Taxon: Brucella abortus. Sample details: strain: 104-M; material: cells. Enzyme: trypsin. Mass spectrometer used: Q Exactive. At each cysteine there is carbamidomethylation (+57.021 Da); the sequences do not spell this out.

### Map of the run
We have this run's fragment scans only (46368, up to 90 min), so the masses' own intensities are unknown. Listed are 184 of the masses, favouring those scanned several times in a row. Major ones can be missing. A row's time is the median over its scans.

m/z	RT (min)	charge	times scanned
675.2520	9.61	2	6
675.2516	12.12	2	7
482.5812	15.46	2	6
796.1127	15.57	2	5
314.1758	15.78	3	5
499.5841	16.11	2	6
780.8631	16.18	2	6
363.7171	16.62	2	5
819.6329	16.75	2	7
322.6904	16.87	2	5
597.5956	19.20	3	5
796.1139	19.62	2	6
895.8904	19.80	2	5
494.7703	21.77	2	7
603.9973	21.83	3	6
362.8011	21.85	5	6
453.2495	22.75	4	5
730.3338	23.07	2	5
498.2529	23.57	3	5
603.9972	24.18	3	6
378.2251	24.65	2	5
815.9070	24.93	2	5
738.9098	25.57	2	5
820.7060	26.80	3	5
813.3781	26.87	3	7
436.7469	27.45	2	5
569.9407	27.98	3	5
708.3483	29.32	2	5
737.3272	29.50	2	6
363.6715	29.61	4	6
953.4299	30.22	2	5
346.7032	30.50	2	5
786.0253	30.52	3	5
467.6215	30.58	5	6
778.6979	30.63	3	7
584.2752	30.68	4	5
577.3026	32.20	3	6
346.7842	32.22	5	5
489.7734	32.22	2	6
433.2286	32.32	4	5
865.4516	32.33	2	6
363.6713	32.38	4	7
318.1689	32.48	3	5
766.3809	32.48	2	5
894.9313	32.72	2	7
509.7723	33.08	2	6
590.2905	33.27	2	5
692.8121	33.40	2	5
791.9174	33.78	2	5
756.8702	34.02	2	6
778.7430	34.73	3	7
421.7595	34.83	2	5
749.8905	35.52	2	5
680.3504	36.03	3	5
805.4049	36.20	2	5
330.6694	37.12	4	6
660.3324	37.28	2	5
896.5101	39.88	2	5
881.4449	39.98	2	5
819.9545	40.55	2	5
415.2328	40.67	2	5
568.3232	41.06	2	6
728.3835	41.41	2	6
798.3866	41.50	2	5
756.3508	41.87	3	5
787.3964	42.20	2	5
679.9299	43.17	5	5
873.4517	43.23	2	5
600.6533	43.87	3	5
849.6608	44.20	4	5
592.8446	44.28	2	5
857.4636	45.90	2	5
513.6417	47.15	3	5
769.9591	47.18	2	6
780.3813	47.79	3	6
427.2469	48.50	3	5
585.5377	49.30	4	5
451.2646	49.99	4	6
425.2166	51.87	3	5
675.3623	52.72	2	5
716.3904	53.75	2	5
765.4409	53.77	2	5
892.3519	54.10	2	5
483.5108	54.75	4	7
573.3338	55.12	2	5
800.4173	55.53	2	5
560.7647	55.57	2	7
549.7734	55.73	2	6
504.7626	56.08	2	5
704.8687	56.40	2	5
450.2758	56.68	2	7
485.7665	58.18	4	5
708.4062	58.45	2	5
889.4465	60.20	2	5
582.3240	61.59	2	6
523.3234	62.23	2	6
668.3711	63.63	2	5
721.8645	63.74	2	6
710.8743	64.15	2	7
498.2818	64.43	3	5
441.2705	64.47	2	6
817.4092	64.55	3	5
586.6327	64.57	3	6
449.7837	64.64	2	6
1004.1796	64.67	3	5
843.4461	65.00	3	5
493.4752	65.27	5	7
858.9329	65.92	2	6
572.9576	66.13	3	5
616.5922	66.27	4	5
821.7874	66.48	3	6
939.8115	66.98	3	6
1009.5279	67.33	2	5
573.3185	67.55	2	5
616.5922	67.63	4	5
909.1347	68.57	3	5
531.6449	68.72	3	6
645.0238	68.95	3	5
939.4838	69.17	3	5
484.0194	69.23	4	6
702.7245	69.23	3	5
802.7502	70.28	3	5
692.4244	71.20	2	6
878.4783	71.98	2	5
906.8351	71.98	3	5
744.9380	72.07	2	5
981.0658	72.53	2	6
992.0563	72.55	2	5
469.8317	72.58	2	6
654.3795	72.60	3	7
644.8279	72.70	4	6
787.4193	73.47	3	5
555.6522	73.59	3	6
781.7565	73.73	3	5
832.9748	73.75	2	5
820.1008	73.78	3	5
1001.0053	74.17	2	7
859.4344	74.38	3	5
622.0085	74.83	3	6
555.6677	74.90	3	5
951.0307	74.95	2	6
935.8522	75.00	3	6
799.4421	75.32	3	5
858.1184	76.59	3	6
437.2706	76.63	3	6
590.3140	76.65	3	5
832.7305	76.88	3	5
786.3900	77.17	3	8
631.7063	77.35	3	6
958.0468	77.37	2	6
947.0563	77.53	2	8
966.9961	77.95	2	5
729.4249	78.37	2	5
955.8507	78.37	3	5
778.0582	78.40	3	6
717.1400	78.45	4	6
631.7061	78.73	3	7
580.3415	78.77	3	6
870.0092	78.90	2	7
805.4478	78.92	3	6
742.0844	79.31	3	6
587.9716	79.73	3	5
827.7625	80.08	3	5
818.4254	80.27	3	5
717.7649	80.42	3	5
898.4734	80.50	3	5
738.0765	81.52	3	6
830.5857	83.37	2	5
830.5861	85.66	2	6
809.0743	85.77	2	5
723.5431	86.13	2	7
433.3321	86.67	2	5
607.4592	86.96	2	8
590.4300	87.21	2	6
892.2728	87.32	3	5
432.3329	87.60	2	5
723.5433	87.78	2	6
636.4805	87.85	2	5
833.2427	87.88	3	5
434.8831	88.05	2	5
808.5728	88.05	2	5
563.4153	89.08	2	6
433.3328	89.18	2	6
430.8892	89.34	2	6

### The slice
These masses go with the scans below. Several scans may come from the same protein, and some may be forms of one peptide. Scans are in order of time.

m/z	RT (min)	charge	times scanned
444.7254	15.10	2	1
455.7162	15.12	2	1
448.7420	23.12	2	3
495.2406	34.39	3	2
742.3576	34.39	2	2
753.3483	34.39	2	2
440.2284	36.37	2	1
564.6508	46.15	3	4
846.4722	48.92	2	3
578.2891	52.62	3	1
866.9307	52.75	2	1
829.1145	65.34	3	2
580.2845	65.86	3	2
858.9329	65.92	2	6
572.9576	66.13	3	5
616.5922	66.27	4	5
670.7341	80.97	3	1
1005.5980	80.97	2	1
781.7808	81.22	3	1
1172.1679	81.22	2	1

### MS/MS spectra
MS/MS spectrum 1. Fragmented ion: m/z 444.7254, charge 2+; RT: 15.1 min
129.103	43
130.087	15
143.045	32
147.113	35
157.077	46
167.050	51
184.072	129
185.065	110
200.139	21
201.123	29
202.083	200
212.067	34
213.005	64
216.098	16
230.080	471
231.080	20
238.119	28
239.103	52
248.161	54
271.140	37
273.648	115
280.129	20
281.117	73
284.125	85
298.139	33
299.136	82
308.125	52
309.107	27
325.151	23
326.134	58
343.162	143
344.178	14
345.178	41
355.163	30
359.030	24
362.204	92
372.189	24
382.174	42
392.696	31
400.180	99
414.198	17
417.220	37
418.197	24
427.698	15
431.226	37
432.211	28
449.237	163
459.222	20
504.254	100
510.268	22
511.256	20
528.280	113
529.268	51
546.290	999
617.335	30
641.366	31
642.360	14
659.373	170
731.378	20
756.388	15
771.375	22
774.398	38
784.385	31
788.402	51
Sequences that fit:
  NDLPSNTK	confident, 99%
From: Dps family protein (BruAb1_2123, Q57AB5)
Fragment assignments:
y1-H2O	129.10
y1-NH3	130.09
y1	147.11
a2	202.08
b2-H2O	212.07
NT internal	216.10
b2	230.08
y2	248.16
y5 2+	273.65
PSN internal	299.14
b3-H2O	325.15
b3-NH3	326.13
b3	343.16
y3-NH3	345.18
y3	362.20
y4-H2O	431.23
y4-NH3	432.21
y4	449.24
y5-H2O	528.28
y5-NH3	529.27
y5	546.29
y6-H2O	641.37
y6	659.37
y7-H2O	756.39
y7	774.40

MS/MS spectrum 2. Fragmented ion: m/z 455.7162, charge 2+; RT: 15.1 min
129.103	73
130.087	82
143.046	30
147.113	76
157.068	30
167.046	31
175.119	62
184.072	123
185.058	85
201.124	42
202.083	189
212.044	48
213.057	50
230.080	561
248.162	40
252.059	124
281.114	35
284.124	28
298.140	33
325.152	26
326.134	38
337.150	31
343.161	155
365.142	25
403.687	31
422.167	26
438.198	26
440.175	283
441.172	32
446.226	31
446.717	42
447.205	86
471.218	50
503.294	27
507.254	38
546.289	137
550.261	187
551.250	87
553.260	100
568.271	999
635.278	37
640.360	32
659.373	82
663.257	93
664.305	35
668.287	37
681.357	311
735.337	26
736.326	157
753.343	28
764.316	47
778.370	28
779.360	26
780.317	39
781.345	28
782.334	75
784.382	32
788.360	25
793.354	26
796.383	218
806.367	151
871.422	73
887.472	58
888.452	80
Against scan 1, this peptide measures about 21.98 Da heavier. Shared peaks include that scan's y1, y2, y5 and y6. Shifted by that mass: scan 1's b2 to 252.06, b3 to 365.14, y7 to 796.38.
Sequences that fit:
  NDLPSNTK plus a sodium ion in place of a proton (+21.982 Da), site not determined	fairly confident, 90%
From: Dps family protein (BruAb1_2123, Q57AB5)
Fragment assignments:
y1-H2O	129.10
y1-NH3	130.09
y1	147.11
y2	248.16
b2	252.06
a3	337.15
b3	365.14
prec-NH3 2+	447.21
y5	546.29
y6	659.37
a7	736.33
b7	764.32
y7-H2O	778.37
y7-NH3	779.36
y7	796.38

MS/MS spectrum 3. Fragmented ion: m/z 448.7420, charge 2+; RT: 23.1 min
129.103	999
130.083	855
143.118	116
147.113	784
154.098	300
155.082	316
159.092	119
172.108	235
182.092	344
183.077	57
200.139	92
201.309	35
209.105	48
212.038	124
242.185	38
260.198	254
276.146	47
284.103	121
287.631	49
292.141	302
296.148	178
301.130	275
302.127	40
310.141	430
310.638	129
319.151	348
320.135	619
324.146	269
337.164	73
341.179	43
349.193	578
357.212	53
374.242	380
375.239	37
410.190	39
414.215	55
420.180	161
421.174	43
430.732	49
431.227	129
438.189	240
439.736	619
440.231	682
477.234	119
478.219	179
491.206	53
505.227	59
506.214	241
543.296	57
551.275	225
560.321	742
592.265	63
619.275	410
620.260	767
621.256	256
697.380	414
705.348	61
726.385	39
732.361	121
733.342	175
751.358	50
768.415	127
Sequences that fit:
  QAHWNLK	confident, 99%
From: Dps family protein (BruAb1_2123, Q57AB5)
Fragment assignments:
y1-H2O	129.10
y1	147.11
imm W	159.09
a2	172.11
b2-H2O	182.09
b2-NH3	183.08
AH internal	209.11
y2-H2O	242.19
y2	260.20
WN internal	301.13
b5-H2O 2+	310.14
b5-NH3 2+	310.64
b5 2+	319.15
b3-NH3	320.14
HW internal	324.15
b3	337.16
y5 2+	349.19
y3-NH3	357.21
y3	374.24
WNL internal	414.22
HWN internal	438.19
prec-H2O 2+	439.74
prec-NH3 2+	440.23
b4-H2O	505.23
b4-NH3	506.21
y4-NH3	543.30
HWNL internal	551.28
y4	560.32
b5-H2O	619.28
b5-NH3	620.26
y5	697.38
b6-H2O	732.36
b6-NH3	733.34
y6	768.42

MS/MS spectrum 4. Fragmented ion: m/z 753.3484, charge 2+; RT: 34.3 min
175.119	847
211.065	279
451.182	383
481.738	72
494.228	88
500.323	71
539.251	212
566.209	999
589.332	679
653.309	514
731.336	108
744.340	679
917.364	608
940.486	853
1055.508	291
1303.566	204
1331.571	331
Sequences that fit:
  AELDDHVDTIAER, carrying a sodium ion in place of a proton (+21.982 Da) at an undetermined site	tentative, 40%
From: Dps family protein (BruAb1_2123, Q57AB5), if the peptide is right
Fragment assignments:
y1	175.12
b4	451.18
b5	566.21
y5	589.33
prec-H2O 2+	744.34
b8	917.36
y8	940.49
y9	1055.51
b12	1331.57

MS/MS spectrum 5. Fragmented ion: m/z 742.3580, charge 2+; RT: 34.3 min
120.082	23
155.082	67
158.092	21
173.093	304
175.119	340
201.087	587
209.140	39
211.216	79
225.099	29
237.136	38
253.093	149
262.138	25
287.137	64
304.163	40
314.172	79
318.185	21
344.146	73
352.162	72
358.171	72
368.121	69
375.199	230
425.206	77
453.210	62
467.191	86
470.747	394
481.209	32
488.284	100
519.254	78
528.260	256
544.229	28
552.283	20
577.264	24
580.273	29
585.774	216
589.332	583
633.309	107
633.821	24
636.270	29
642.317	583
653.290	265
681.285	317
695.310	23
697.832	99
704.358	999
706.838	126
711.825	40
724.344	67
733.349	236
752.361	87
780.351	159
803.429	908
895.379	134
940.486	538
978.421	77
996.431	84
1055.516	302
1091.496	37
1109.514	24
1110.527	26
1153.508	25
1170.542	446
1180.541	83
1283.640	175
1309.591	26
Sequences that fit:
  AELDDHVDTIAER	confident, 99%
From: Dps family protein (BruAb1_2123, Q57AB5)
Fragment assignments:
y1-NH3	158.09
a2	173.09
y1	175.12
b2	201.09
HV-CO internal	209.14
DH-CO internal	225.10
HV internal	237.14
DH internal	253.09
y2-NH3	287.14
y2	304.16
b3	314.17
LDD internal	344.15
DHV internal	352.16
y3-NH3	358.17
DDH internal	368.12
y3	375.20
HVDT internal	453.21
DDHV internal	467.19
y8 2+	470.75
LDDH internal	481.21
y4	488.28
y9-H2O 2+	519.25
y9 2+	528.26
b5	544.23
y10-NH3 2+	577.26
y10 2+	585.77
y5	589.33
y11-H2O 2+	633.31
y11 2+	642.32
a6	653.29
b6	681.29
y12-H2O 2+	697.83
y6	704.36
y12 2+	706.84
prec-H2O 2+	733.35
a7	752.36
b7	780.35
y7	803.43
b8	895.38
y8	940.49
b9-H2O	978.42
b9	996.43
y9	1055.52
b10-H2O	1091.50
b10	1109.51
b10 isotope	1110.53
y10-NH3	1153.51
y10	1170.54
b11	1180.54
b12	1309.59

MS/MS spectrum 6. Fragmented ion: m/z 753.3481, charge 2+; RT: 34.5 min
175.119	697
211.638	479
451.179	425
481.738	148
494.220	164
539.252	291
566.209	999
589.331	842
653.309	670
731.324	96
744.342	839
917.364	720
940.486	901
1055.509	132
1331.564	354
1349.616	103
Sequences that fit:
  AELDDHVDTIAER with a sodium ion in place of a proton (+21.982 Da); the site is not settled	tentative, 40%
From: Dps family protein (BruAb1_2123, Q57AB5), if the peptide is right
Fragment assignments:
y1	175.12
b4	451.18
b5	566.21
y5	589.33
prec-H2O 2+	744.34
b8	917.36
y8	940.49
y9	1055.51
b12	1331.56

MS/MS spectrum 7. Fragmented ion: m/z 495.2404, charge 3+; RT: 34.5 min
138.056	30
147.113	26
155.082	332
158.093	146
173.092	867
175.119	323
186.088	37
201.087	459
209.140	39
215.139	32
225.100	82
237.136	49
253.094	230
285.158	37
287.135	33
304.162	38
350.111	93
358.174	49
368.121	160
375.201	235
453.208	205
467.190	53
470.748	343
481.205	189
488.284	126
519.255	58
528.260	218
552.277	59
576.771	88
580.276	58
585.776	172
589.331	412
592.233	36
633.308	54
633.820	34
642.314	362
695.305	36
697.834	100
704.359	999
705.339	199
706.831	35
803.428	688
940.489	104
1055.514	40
Same neutral mass as scan 5, at another charge and at about the same time. Shared peaks include that scan's y7, y8, y8 2+, y9, y9 2+, y10 2+, y11 2+ and y12 2+.
Sequences that fit:
  AELDDHVDTIAER	confident, 99%
From: Dps family protein (BruAb1_2123, Q57AB5)
Fragment assignments:
y1-NH3	158.09
a2	173.09
y1	175.12
b2	201.09
HV-CO internal	209.14
TI internal	215.14
DH-CO internal	225.10
HV internal	237.14
DH internal	253.09
y2-NH3	287.14
y2	304.16
y3-NH3	358.17
DDH internal	368.12
y3	375.20
HVDT internal	453.21
DDHV internal	467.19
y8 2+	470.75
LDDH internal	481.21
y4	488.28
y9-H2O 2+	519.26
y9 2+	528.26
y10-H2O 2+	576.77
y10 2+	585.78
y5	589.33
y11-H2O 2+	633.31
y11 2+	642.31
y12-H2O 2+	697.83
y6	704.36
y12 2+	706.83
y7	803.43
y8	940.49
y9	1055.51

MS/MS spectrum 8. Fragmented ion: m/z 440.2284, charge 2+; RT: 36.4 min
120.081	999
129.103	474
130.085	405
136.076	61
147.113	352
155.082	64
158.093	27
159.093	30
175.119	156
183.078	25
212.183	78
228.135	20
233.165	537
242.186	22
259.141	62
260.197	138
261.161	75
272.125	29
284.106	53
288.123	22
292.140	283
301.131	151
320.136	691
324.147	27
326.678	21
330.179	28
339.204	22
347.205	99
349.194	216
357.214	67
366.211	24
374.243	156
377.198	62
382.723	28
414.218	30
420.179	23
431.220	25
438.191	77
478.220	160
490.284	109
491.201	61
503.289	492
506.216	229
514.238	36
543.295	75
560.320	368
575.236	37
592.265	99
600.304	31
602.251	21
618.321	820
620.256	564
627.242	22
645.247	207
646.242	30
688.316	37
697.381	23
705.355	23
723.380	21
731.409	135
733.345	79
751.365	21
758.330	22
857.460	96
Compared with scan 3, this peptide measures about 17.03 Da lighter. Recurring here: that scan's y1, y2, y3, y4, y5 and y5 2+. Shifted by that mass: scan 3's b3 to 320.14.
Sequences that fit:
  [Gln->pyro-Glu]-QAHWNLK	confident, 99%
From: Dps family protein (BruAb1_2123, Q57AB5)
Fragment assignments:
y1-H2O	129.10
y1-NH3	130.09
y1	147.11
a2	155.08
imm W	159.09
b2	183.08
NL internal	228.14
y2-H2O	242.19
y2	260.20
a3	292.14
WN internal	301.13
b3	320.14
HW internal	324.15
y5 2+	349.19
y3-NH3	357.21
y3	374.24
WNL internal	414.22
prec-H2O 2+	431.22
HWN internal	438.19
a4	478.22
b4	506.22
y4-NH3	543.30
y4	560.32
a5	592.27
b5-H2O	602.25
b5	620.26
y5	697.38
b6	733.35

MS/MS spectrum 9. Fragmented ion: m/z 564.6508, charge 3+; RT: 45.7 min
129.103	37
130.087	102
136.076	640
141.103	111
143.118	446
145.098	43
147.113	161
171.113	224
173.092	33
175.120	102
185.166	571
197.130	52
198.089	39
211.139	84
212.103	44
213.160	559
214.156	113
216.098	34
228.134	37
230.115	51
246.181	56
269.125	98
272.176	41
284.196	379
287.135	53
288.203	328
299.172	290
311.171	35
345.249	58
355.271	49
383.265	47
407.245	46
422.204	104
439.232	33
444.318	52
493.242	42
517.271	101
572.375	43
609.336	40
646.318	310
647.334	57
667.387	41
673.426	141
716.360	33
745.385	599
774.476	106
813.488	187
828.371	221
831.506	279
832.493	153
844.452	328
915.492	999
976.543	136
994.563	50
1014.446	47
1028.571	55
Sequences that fit:
  AVQIGGTAYGTTQVVVK	confident, 99%
From: Dps family protein (BruAb1_2123, Q57AB5)
Fragment assignments:
y1-H2O	129.10
y1-NH3	130.09
imm Y	136.08
a2	143.12
y1	147.11
b2	171.11
GGT-H2O internal	198.09
GTA-H2O internal	212.10
GGT internal	216.10
IGG internal	228.13
GTA internal	230.12
y2	246.18
GGTA internal	287.14
b3	299.17
y3	345.25
y8-H2O 2+	407.25
y4	444.32
y5	572.38
b7-H2O	609.34
y6	673.43
y7	774.48
y8-H2O	813.49
y9-H2O	976.54
y9	994.56
Likely co-fragmented peptide: VLAVVENDLR, 2+, precursor 564.33. Ions: y1 175.12, b2 213.16, b3 284.20, y2 288.20, b4 383.27, y4 517.27, y5 646.32, y6 745.39, y7 844.45, y8 915.49, y9 1028.57

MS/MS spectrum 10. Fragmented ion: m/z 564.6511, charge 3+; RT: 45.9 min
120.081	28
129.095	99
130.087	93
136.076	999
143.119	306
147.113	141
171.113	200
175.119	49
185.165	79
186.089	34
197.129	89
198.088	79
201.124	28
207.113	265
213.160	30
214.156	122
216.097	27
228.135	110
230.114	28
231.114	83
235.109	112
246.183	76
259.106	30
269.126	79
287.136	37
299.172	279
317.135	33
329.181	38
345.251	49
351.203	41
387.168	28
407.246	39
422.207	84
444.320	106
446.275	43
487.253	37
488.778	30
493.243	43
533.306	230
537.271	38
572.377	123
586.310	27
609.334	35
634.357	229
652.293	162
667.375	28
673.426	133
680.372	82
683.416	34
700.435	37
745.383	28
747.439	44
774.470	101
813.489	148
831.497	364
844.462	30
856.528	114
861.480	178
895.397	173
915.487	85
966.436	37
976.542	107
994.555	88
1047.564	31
Same precursor as scan 9 and at about the same time. Recurring here: scan 9's y1, y2, y3, y4, y5, y6, y7 and y9.
Sequences that fit:
  AVQIGGTAYGTTQVVVK	confident, 99%
From: Dps family protein (BruAb1_2123, Q57AB5)
Fragment assignments:
y1-NH3	130.09
imm Y	136.08
a2	143.12
y1	147.11
b2	171.11
GGT-H2O internal	198.09
AY-CO internal	207.11
GGT internal	216.10
VQ internal	228.14
TQ internal	230.11
AY internal	235.11
y2	246.18
GGTA internal	287.14
b3	299.17
TQV internal	329.18
y3	345.25
y8-H2O 2+	407.25
y4	444.32
y9-H2O 2+	488.78
y10 2+	533.31
y5	572.38
b7-H2O	609.33
y6	673.43
b8-H2O	680.37
y7	774.47
y8-H2O	813.49
y8	831.50
y9-H2O	976.54
y9	994.56

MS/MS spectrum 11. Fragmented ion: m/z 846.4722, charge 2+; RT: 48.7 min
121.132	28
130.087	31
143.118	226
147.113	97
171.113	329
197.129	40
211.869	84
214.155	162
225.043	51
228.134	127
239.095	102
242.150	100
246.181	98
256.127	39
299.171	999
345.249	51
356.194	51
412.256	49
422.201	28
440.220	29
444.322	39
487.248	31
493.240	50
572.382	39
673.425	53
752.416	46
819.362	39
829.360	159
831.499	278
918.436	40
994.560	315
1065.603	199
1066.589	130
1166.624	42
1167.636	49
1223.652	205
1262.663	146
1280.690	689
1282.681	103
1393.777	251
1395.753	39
Same neutral mass as scan 9, at another charge, but 3 min later. Recurring here: that scan's b3, y1, y2, y3, y4, y5, y6 and y9.
Sequences that fit:
  AVQIGGTAYGTTQVVVK	confident, 99%
From: Dps family protein (BruAb1_2123, Q57AB5)
Fragment assignments:
y1-NH3	130.09
a2	143.12
y1	147.11
b2	171.11
QI-CO internal	214.16
VQ internal	228.13
QI internal	242.15
y2	246.18
b3	299.17
y3	345.25
QIGG internal	356.19
b4	412.26
y4	444.32
y5	572.38
y6	673.43
y15-H2O 2+	752.42
y8	831.50
y9	994.56
y10	1065.60
y11	1166.62
y11 isotope	1167.64
y12	1223.65
y13-H2O	1262.66
y13	1280.69
y14	1393.78

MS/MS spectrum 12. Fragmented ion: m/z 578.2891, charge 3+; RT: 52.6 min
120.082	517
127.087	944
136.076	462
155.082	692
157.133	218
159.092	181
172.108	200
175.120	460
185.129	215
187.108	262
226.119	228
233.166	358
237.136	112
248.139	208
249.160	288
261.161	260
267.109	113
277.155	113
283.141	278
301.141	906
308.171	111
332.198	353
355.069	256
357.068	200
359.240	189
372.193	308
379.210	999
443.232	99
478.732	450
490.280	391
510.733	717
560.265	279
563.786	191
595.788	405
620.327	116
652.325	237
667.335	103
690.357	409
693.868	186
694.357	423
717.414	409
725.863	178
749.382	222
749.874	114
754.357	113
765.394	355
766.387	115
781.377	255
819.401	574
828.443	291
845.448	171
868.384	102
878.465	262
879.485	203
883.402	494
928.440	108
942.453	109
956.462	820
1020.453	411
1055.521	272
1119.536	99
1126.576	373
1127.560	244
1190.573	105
Sequences that fit:
  GPQFIAVHEM[Oxidation]LDGFR	confident, 99%
From: Dps family protein (BruAb1_2123, Q57AB5)
Fragment assignments:
imm F	120.08
a2	127.09
b2	155.08
y1	175.12
b3	283.14
AVH internal	308.17
FIA internal	332.20
y3	379.21
y8-CH4SO 2+	478.73
y8 2+	510.73
y9 2+	560.27
y10-CH4SO 2+	563.79
y10 2+	595.79
y11-CH4SO 2+	620.33
y11 2+	652.33
y6-CH4SO	690.36
y12-CH4SO 2+	693.87
y12 2+	725.86
y6	754.36
y13-NH3 2+	781.38
y7-CH4SO	819.40
y7	883.40
y8-CH4SO	956.46
y8	1020.45
y9	1119.54
y10	1190.57

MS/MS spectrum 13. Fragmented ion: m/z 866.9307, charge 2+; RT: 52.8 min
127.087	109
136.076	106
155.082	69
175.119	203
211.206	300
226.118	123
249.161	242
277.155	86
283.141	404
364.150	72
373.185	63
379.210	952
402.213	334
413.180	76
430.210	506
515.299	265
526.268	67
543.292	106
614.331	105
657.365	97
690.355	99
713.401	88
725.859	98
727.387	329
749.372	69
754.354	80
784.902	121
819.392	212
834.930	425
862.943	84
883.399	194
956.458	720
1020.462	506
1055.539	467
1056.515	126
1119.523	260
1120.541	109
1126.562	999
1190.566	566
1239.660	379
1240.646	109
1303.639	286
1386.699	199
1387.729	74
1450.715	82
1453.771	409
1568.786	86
Same neutral mass as scan 12, at another charge and at about the same time. Shared peaks include that scan's y1, y3, y6, y7, y8, y9, y10 and y12 2+.
Sequences that fit:
  GPQFIAVHEM[Oxidation]LDGFR	confident, 99%
From: Dps family protein (BruAb1_2123, Q57AB5)
Fragment assignments:
a2	127.09
b2	155.08
y1	175.12
PQ internal	226.12
b3	283.14
PQF internal	373.19
y3	379.21
a4	402.21
b4-NH3	413.18
b4	430.21
a5	515.30
b5-NH3	526.27
b5	543.29
b6	614.33
y6-CH4SO	690.36
b7	713.40
y12 2+	725.86
y6	754.35
prec-CH4SO 2+	834.93
y7	883.40
y8-CH4SO	956.46
y8	1020.46
y9	1119.52
y10-CH4SO	1126.56
y10	1190.57
y11	1303.64
y12	1450.72

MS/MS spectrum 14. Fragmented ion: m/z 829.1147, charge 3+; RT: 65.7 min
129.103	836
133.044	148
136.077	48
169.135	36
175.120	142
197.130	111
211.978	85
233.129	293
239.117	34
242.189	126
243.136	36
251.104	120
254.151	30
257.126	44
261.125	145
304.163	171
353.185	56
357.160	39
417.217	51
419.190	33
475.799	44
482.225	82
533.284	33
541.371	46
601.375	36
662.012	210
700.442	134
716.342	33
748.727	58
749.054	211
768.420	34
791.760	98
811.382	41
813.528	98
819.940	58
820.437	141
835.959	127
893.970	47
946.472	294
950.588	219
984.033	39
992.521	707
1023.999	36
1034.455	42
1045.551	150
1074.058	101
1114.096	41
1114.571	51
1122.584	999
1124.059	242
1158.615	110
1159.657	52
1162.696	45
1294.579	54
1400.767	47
Sequences that fit:
  LKPYPTDIYAVHDHLVALIER with a sodium ion in place of a proton (+21.982 Da) (unlocalised)	fairly confident, 90%
From: Dps family protein (BruAb1_2123, Q57AB5)
Fragment assignments:
imm Y	136.08
y1	175.12
PY-CO internal	233.13
b2	242.19
IE internal	243.14
PY internal	261.13
y2	304.16
y8 2+	475.80
y5	601.38
y6	700.44
y19 3+	748.73
y7	813.53
y14 2+	835.96
y8	950.59
y17 2+	992.52
y18 2+	1074.06
y19 2+	1122.58

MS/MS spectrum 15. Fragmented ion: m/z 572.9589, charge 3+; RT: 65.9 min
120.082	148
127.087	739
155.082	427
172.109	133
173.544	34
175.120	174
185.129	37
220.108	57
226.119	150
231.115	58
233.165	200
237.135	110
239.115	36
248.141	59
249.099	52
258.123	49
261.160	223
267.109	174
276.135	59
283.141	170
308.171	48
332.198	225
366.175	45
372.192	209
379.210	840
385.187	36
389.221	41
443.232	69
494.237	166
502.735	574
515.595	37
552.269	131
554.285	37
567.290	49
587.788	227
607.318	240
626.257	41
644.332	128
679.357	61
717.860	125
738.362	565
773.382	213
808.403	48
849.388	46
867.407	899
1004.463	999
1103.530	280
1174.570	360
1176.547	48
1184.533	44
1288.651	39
Against scan 12, this peptide measures about 15.99 Da lighter. Shared peaks include that scan's b2, b3, y1 and y3. Shifted by that mass, divided by the ion's charge: that scan's y6 to 738.36, y7 to 867.41, y8 to 1004.46, y8 2+ to 502.74, y9 to 1103.53.
Sequences that fit:
  GPQFIAVHEMLDGFR	confident, 99%
From: Dps family protein (BruAb1_2123, Q57AB5)
Fragment assignments:
imm F	120.08
a2	127.09
b2	155.08
y1	175.12
IA internal	185.13
PQ internal	226.12
FI-CO internal	233.17
VH internal	237.14
HE-CO internal	239.12
QF-CO internal	248.14
HE-H2O internal	249.10
FI internal	261.16
HE internal	267.11
QF internal	276.14
b3	283.14
AVH internal	308.17
FIA internal	332.20
VHE internal	366.18
y3	379.21
QFI internal	389.22
y4	494.24
y8 2+	502.74
y9 2+	552.27
y10 2+	587.79
y5	607.32
y11 2+	644.33
y12 2+	717.86
y6	738.36
y13-NH3 2+	773.38
y7-H2O	849.39
y7	867.41
y8	1004.46
y9	1103.53
y10	1174.57

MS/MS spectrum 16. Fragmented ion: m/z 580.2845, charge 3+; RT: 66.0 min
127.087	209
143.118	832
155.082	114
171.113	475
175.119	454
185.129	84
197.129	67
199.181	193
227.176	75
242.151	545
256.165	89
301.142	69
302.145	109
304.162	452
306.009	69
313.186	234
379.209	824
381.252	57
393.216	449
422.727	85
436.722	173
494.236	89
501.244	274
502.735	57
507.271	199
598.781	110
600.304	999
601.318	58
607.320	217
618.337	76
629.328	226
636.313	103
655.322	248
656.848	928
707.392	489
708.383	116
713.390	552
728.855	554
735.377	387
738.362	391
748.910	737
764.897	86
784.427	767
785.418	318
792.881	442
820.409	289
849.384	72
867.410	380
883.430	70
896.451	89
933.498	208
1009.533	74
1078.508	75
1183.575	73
Sequences that fit: unidentified

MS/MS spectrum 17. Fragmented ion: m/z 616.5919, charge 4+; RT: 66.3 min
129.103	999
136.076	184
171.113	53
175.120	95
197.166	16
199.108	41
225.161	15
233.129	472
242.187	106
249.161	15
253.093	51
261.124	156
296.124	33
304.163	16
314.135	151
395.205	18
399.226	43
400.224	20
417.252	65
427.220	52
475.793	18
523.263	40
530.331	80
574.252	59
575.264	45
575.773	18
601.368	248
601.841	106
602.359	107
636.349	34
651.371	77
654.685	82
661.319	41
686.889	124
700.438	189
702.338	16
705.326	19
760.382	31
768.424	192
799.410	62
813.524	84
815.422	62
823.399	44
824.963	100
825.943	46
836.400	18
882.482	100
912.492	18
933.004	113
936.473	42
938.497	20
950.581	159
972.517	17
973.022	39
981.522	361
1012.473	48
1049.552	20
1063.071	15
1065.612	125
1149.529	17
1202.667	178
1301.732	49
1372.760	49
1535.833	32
Relative to scan 14, this peptide measures about 21.98 Da lighter. Recurring here: that scan's b2, y1, y2, y5, y6, y7, y8 and y8 2+. Moved by the same mass, divided by the ion's charge: scan 14's y14 2+ to 824.96, y17 2+ to 981.52, y18 2+ to 1063.07.
Sequences that fit:
  LKPYPTDIYAVHDHLVALIER	confident, 99%
From: Dps family protein (BruAb1_2123, Q57AB5)
Fragment assignments:
imm Y	136.08
AV internal	171.11
y1	175.12
PT internal	199.11
b2-NH3	225.16
PY-CO internal	233.13
b2	242.19
HD internal	253.09
PY internal	261.12
PTD-H2O internal	296.12
y2	304.16
PTD internal	314.14
y3-NH3	400.22
y3	417.25
PTDI internal	427.22
y8 2+	475.79
y4	530.33
PYPTD internal	574.25
y5	601.37
y10 2+	601.84
y11 2+	651.37
y17 3+	654.69
PTDIYA internal	661.32
y12 2+	686.89
y6	700.44
y13 2+	768.42
y7	813.52
b7	815.42
y14 2+	824.96
y15 2+	882.48
y16 2+	933.00
y8	950.58
y17-H2O 2+	972.52
y17-NH3 2+	973.02
y17 2+	981.52
y18 2+	1063.07
y9	1065.61
y10	1202.67
y11	1301.73
y12	1372.76
y13	1535.83

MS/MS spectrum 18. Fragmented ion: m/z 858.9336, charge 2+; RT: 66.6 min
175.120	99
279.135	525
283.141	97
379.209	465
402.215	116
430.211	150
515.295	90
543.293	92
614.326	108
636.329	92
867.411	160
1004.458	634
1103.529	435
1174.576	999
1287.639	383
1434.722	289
Same neutral mass as scan 15, in a different charge state. Shared peaks include scan 15's b3, y1, y3, y7, y8, y9 and y10.
Sequences that fit:
  GPQFIAVHEMLDGFR	confident, 99%
From: Dps family protein (BruAb1_2123, Q57AB5)
Fragment assignments:
y1	175.12
b3	283.14
y3	379.21
a4	402.22
b4	430.21
a5	515.30
b5	543.29
b6	614.33
y7	867.41
y8	1004.46
y9	1103.53
y10	1174.58
y11	1287.64
y12	1434.72

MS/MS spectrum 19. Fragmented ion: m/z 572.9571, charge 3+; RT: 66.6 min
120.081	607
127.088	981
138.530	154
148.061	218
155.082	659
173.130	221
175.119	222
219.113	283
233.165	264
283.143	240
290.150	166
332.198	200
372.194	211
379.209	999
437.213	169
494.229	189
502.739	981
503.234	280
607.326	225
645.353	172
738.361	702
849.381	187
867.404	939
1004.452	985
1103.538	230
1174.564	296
The same neutral mass as scan 18, at another charge and at about the same time. Recurring here: scan 18's b3, y1, y3, y7, y8, y9 and y10.
Sequences that fit:
  GPQFIAVHEMLDGFR	confident, 99%
From: Dps family protein (BruAb1_2123, Q57AB5)
Fragment assignments:
imm F	120.08
a2	127.09
b2	155.08
y1	175.12
b3	283.14
FIA internal	332.20
y3	379.21
AVHE internal	437.21
y4	494.23
y8 2+	502.74
y5	607.33
y6	738.36
y7-H2O	849.38
y7	867.40
y8	1004.45
y9	1103.54
y10	1174.56

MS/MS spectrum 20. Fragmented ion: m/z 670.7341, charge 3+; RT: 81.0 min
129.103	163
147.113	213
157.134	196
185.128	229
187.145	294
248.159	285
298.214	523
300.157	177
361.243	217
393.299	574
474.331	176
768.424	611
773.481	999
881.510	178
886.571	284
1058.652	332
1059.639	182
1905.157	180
Sequences that fit:
  IALLNENLAATIDLALITK	confident, 99%
From: Dps family protein (BruAb1_2123, Q57AB5)
Fragment assignments:
y1-H2O	129.10
y1	147.11
a2	157.13
b2	185.13
y2	248.16
b3	298.21
DLA internal	300.16
y3	361.24
y4	474.33
b7	768.42
y7	773.48
b8	881.51
y8	886.57
y10	1058.65

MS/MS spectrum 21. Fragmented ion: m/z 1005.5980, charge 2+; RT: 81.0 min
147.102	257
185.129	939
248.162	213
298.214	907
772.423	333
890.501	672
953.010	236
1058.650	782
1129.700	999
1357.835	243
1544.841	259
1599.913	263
Same neutral mass as scan 20, at another charge and at about the same time. Shared peaks include that scan's b2, b3, y2 and y10.
Sequences that fit:
  IALLNENLAATIDLALITK	fairly confident, 90%
From: Dps family protein (BruAb1_2123, Q57AB5)
Fragment assignments:
b2	185.13
y2	248.16
b3	298.21
y10	1058.65
y11	1129.70
y15	1599.91

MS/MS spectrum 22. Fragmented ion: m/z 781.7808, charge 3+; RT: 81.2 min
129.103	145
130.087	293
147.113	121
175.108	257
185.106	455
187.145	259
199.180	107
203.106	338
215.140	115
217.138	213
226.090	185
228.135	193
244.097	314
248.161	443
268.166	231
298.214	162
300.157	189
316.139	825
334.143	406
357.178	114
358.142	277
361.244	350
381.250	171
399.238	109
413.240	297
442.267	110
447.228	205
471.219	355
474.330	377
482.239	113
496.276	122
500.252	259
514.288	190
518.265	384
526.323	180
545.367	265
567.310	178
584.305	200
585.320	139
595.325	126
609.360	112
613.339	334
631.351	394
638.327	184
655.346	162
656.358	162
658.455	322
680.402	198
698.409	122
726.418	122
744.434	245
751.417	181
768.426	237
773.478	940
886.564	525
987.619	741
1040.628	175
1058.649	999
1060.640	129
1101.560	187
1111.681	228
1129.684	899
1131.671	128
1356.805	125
Compared with scan 21, the neutral mass is about 333.14 Da heavier. The peaks in common include scan 21's y2, y10 and y11. Shifted by that mass: scan 21's b2 to 518.27 (b5 here), b3 to 631.35 (b6 here).
Sequences that fit:
  TTMIALLNENLAATIDLALITK	confident, 99%
From: Dps family protein (BruAb1_2123, Q57AB5)
Fragment assignments:
y1-H2O	129.10
y1-NH3	130.09
y1	147.11
a2	175.11
TI-CO internal	187.15
b2	203.11
TI internal	215.14
LN internal	228.14
y2	248.16
IAL internal	298.21
DLA internal	300.16
b3	334.14
LNE internal	357.18
y3	361.24
IDLA internal	413.24
b4	447.23
LNEN internal	471.22
y4	474.33
b5-H2O	500.25
b5	518.27
y5	545.37
b6-H2O	613.34
b6	631.35
y6	658.46
b7-H2O	726.42
b7	744.43
y7	773.48
y8	886.56
y9	987.62
y10	1058.65
b10	1101.56
y11-H2O	1111.68
y11	1129.68
y13	1356.81

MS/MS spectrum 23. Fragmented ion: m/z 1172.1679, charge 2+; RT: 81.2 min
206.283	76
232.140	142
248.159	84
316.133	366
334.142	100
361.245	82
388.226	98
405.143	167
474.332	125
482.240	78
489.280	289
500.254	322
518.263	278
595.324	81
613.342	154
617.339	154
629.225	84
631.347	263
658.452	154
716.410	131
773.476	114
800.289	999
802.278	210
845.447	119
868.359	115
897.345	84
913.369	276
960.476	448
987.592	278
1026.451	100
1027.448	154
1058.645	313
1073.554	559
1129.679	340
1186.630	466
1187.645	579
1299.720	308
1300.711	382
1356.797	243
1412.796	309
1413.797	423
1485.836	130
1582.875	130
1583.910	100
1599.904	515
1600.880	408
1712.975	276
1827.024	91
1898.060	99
Same neutral mass as scan 22, in a different charge state and at about the same time. Recurring here: scan 22's y2, y3, y4, y6, y7, y10, y11 and y13.
Sequences that fit:
  TTMIALLNENLAATIDLALITK	confident, 99%
From: Dps family protein (BruAb1_2123, Q57AB5)
Fragment assignments:
y2	248.16
b3-H2O	316.13
b3	334.14
y3	361.25
y4	474.33
b5-H2O	500.25
b5	518.26
b6-H2O	613.34
b6	631.35
y6	658.45
y7	773.48
y10	1058.65
y11	1129.68
y13	1356.80
y14	1485.84
y15-NH3	1582.88
y15	1599.90
y16	1712.98

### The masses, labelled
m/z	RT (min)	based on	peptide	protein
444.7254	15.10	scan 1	NDLPSNTK	Dps family protein (Q57AB5)
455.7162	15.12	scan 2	NDLPSNTK with a sodium ion in place of a proton (+21.982 Da); the site is not settled	Dps family protein (Q57AB5)
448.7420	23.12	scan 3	QAHWNLK	Dps family protein (Q57AB5)
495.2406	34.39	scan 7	AELDDHVDTIAER	Dps family protein (Q57AB5)
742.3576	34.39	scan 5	AELDDHVDTIAER	Dps family protein (Q57AB5)
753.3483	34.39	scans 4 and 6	AELDDHVDTIAER + a sodium ion in place of a proton (+21.982 Da) (site open) (only a guess)	Dps family protein (Q57AB5), if the peptide is right
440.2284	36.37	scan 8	[Gln->pyro-Glu]-QAHWNLK	Dps family protein (Q57AB5)
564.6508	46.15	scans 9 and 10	AVQIGGTAYGTTQVVVK	Dps family protein (Q57AB5)
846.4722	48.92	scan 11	AVQIGGTAYGTTQVVVK	Dps family protein (Q57AB5)
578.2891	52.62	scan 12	GPQFIAVHEM[Oxidation]LDGFR	Dps family protein (Q57AB5)
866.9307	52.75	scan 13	GPQFIAVHEM[Oxidation]LDGFR	Dps family protein (Q57AB5)
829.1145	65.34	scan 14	LKPYPTDIYAVHDHLVALIER with a sodium ion in place of a proton (+21.982 Da) (unlocalised)	Dps family protein (Q57AB5)
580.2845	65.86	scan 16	unknown	-
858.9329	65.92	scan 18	GPQFIAVHEMLDGFR	Dps family protein (Q57AB5)
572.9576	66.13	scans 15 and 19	GPQFIAVHEMLDGFR	Dps family protein (Q57AB5)
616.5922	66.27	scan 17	LKPYPTDIYAVHDHLVALIER	Dps family protein (Q57AB5)
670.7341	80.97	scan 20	IALLNENLAATIDLALITK	Dps family protein (Q57AB5)
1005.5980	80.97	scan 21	IALLNENLAATIDLALITK	Dps family protein (Q57AB5)
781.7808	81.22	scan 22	TTMIALLNENLAATIDLALITK	Dps family protein (Q57AB5)
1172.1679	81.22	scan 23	TTMIALLNENLAATIDLALITK	Dps family protein (Q57AB5)

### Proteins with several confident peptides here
- Scans 1, 2, 3, 5, 7, 8, 9, 10, 11, 12, 13, 14, 15, 17, 18, 19, 20, 21, 22 and 23: 8 peptides of Dps family protein (BruAb1_2123, Q57AB5). These scans cover residues 11-92 and 96-116 of its 165 residues. Scans 4 and 6 may belong here too.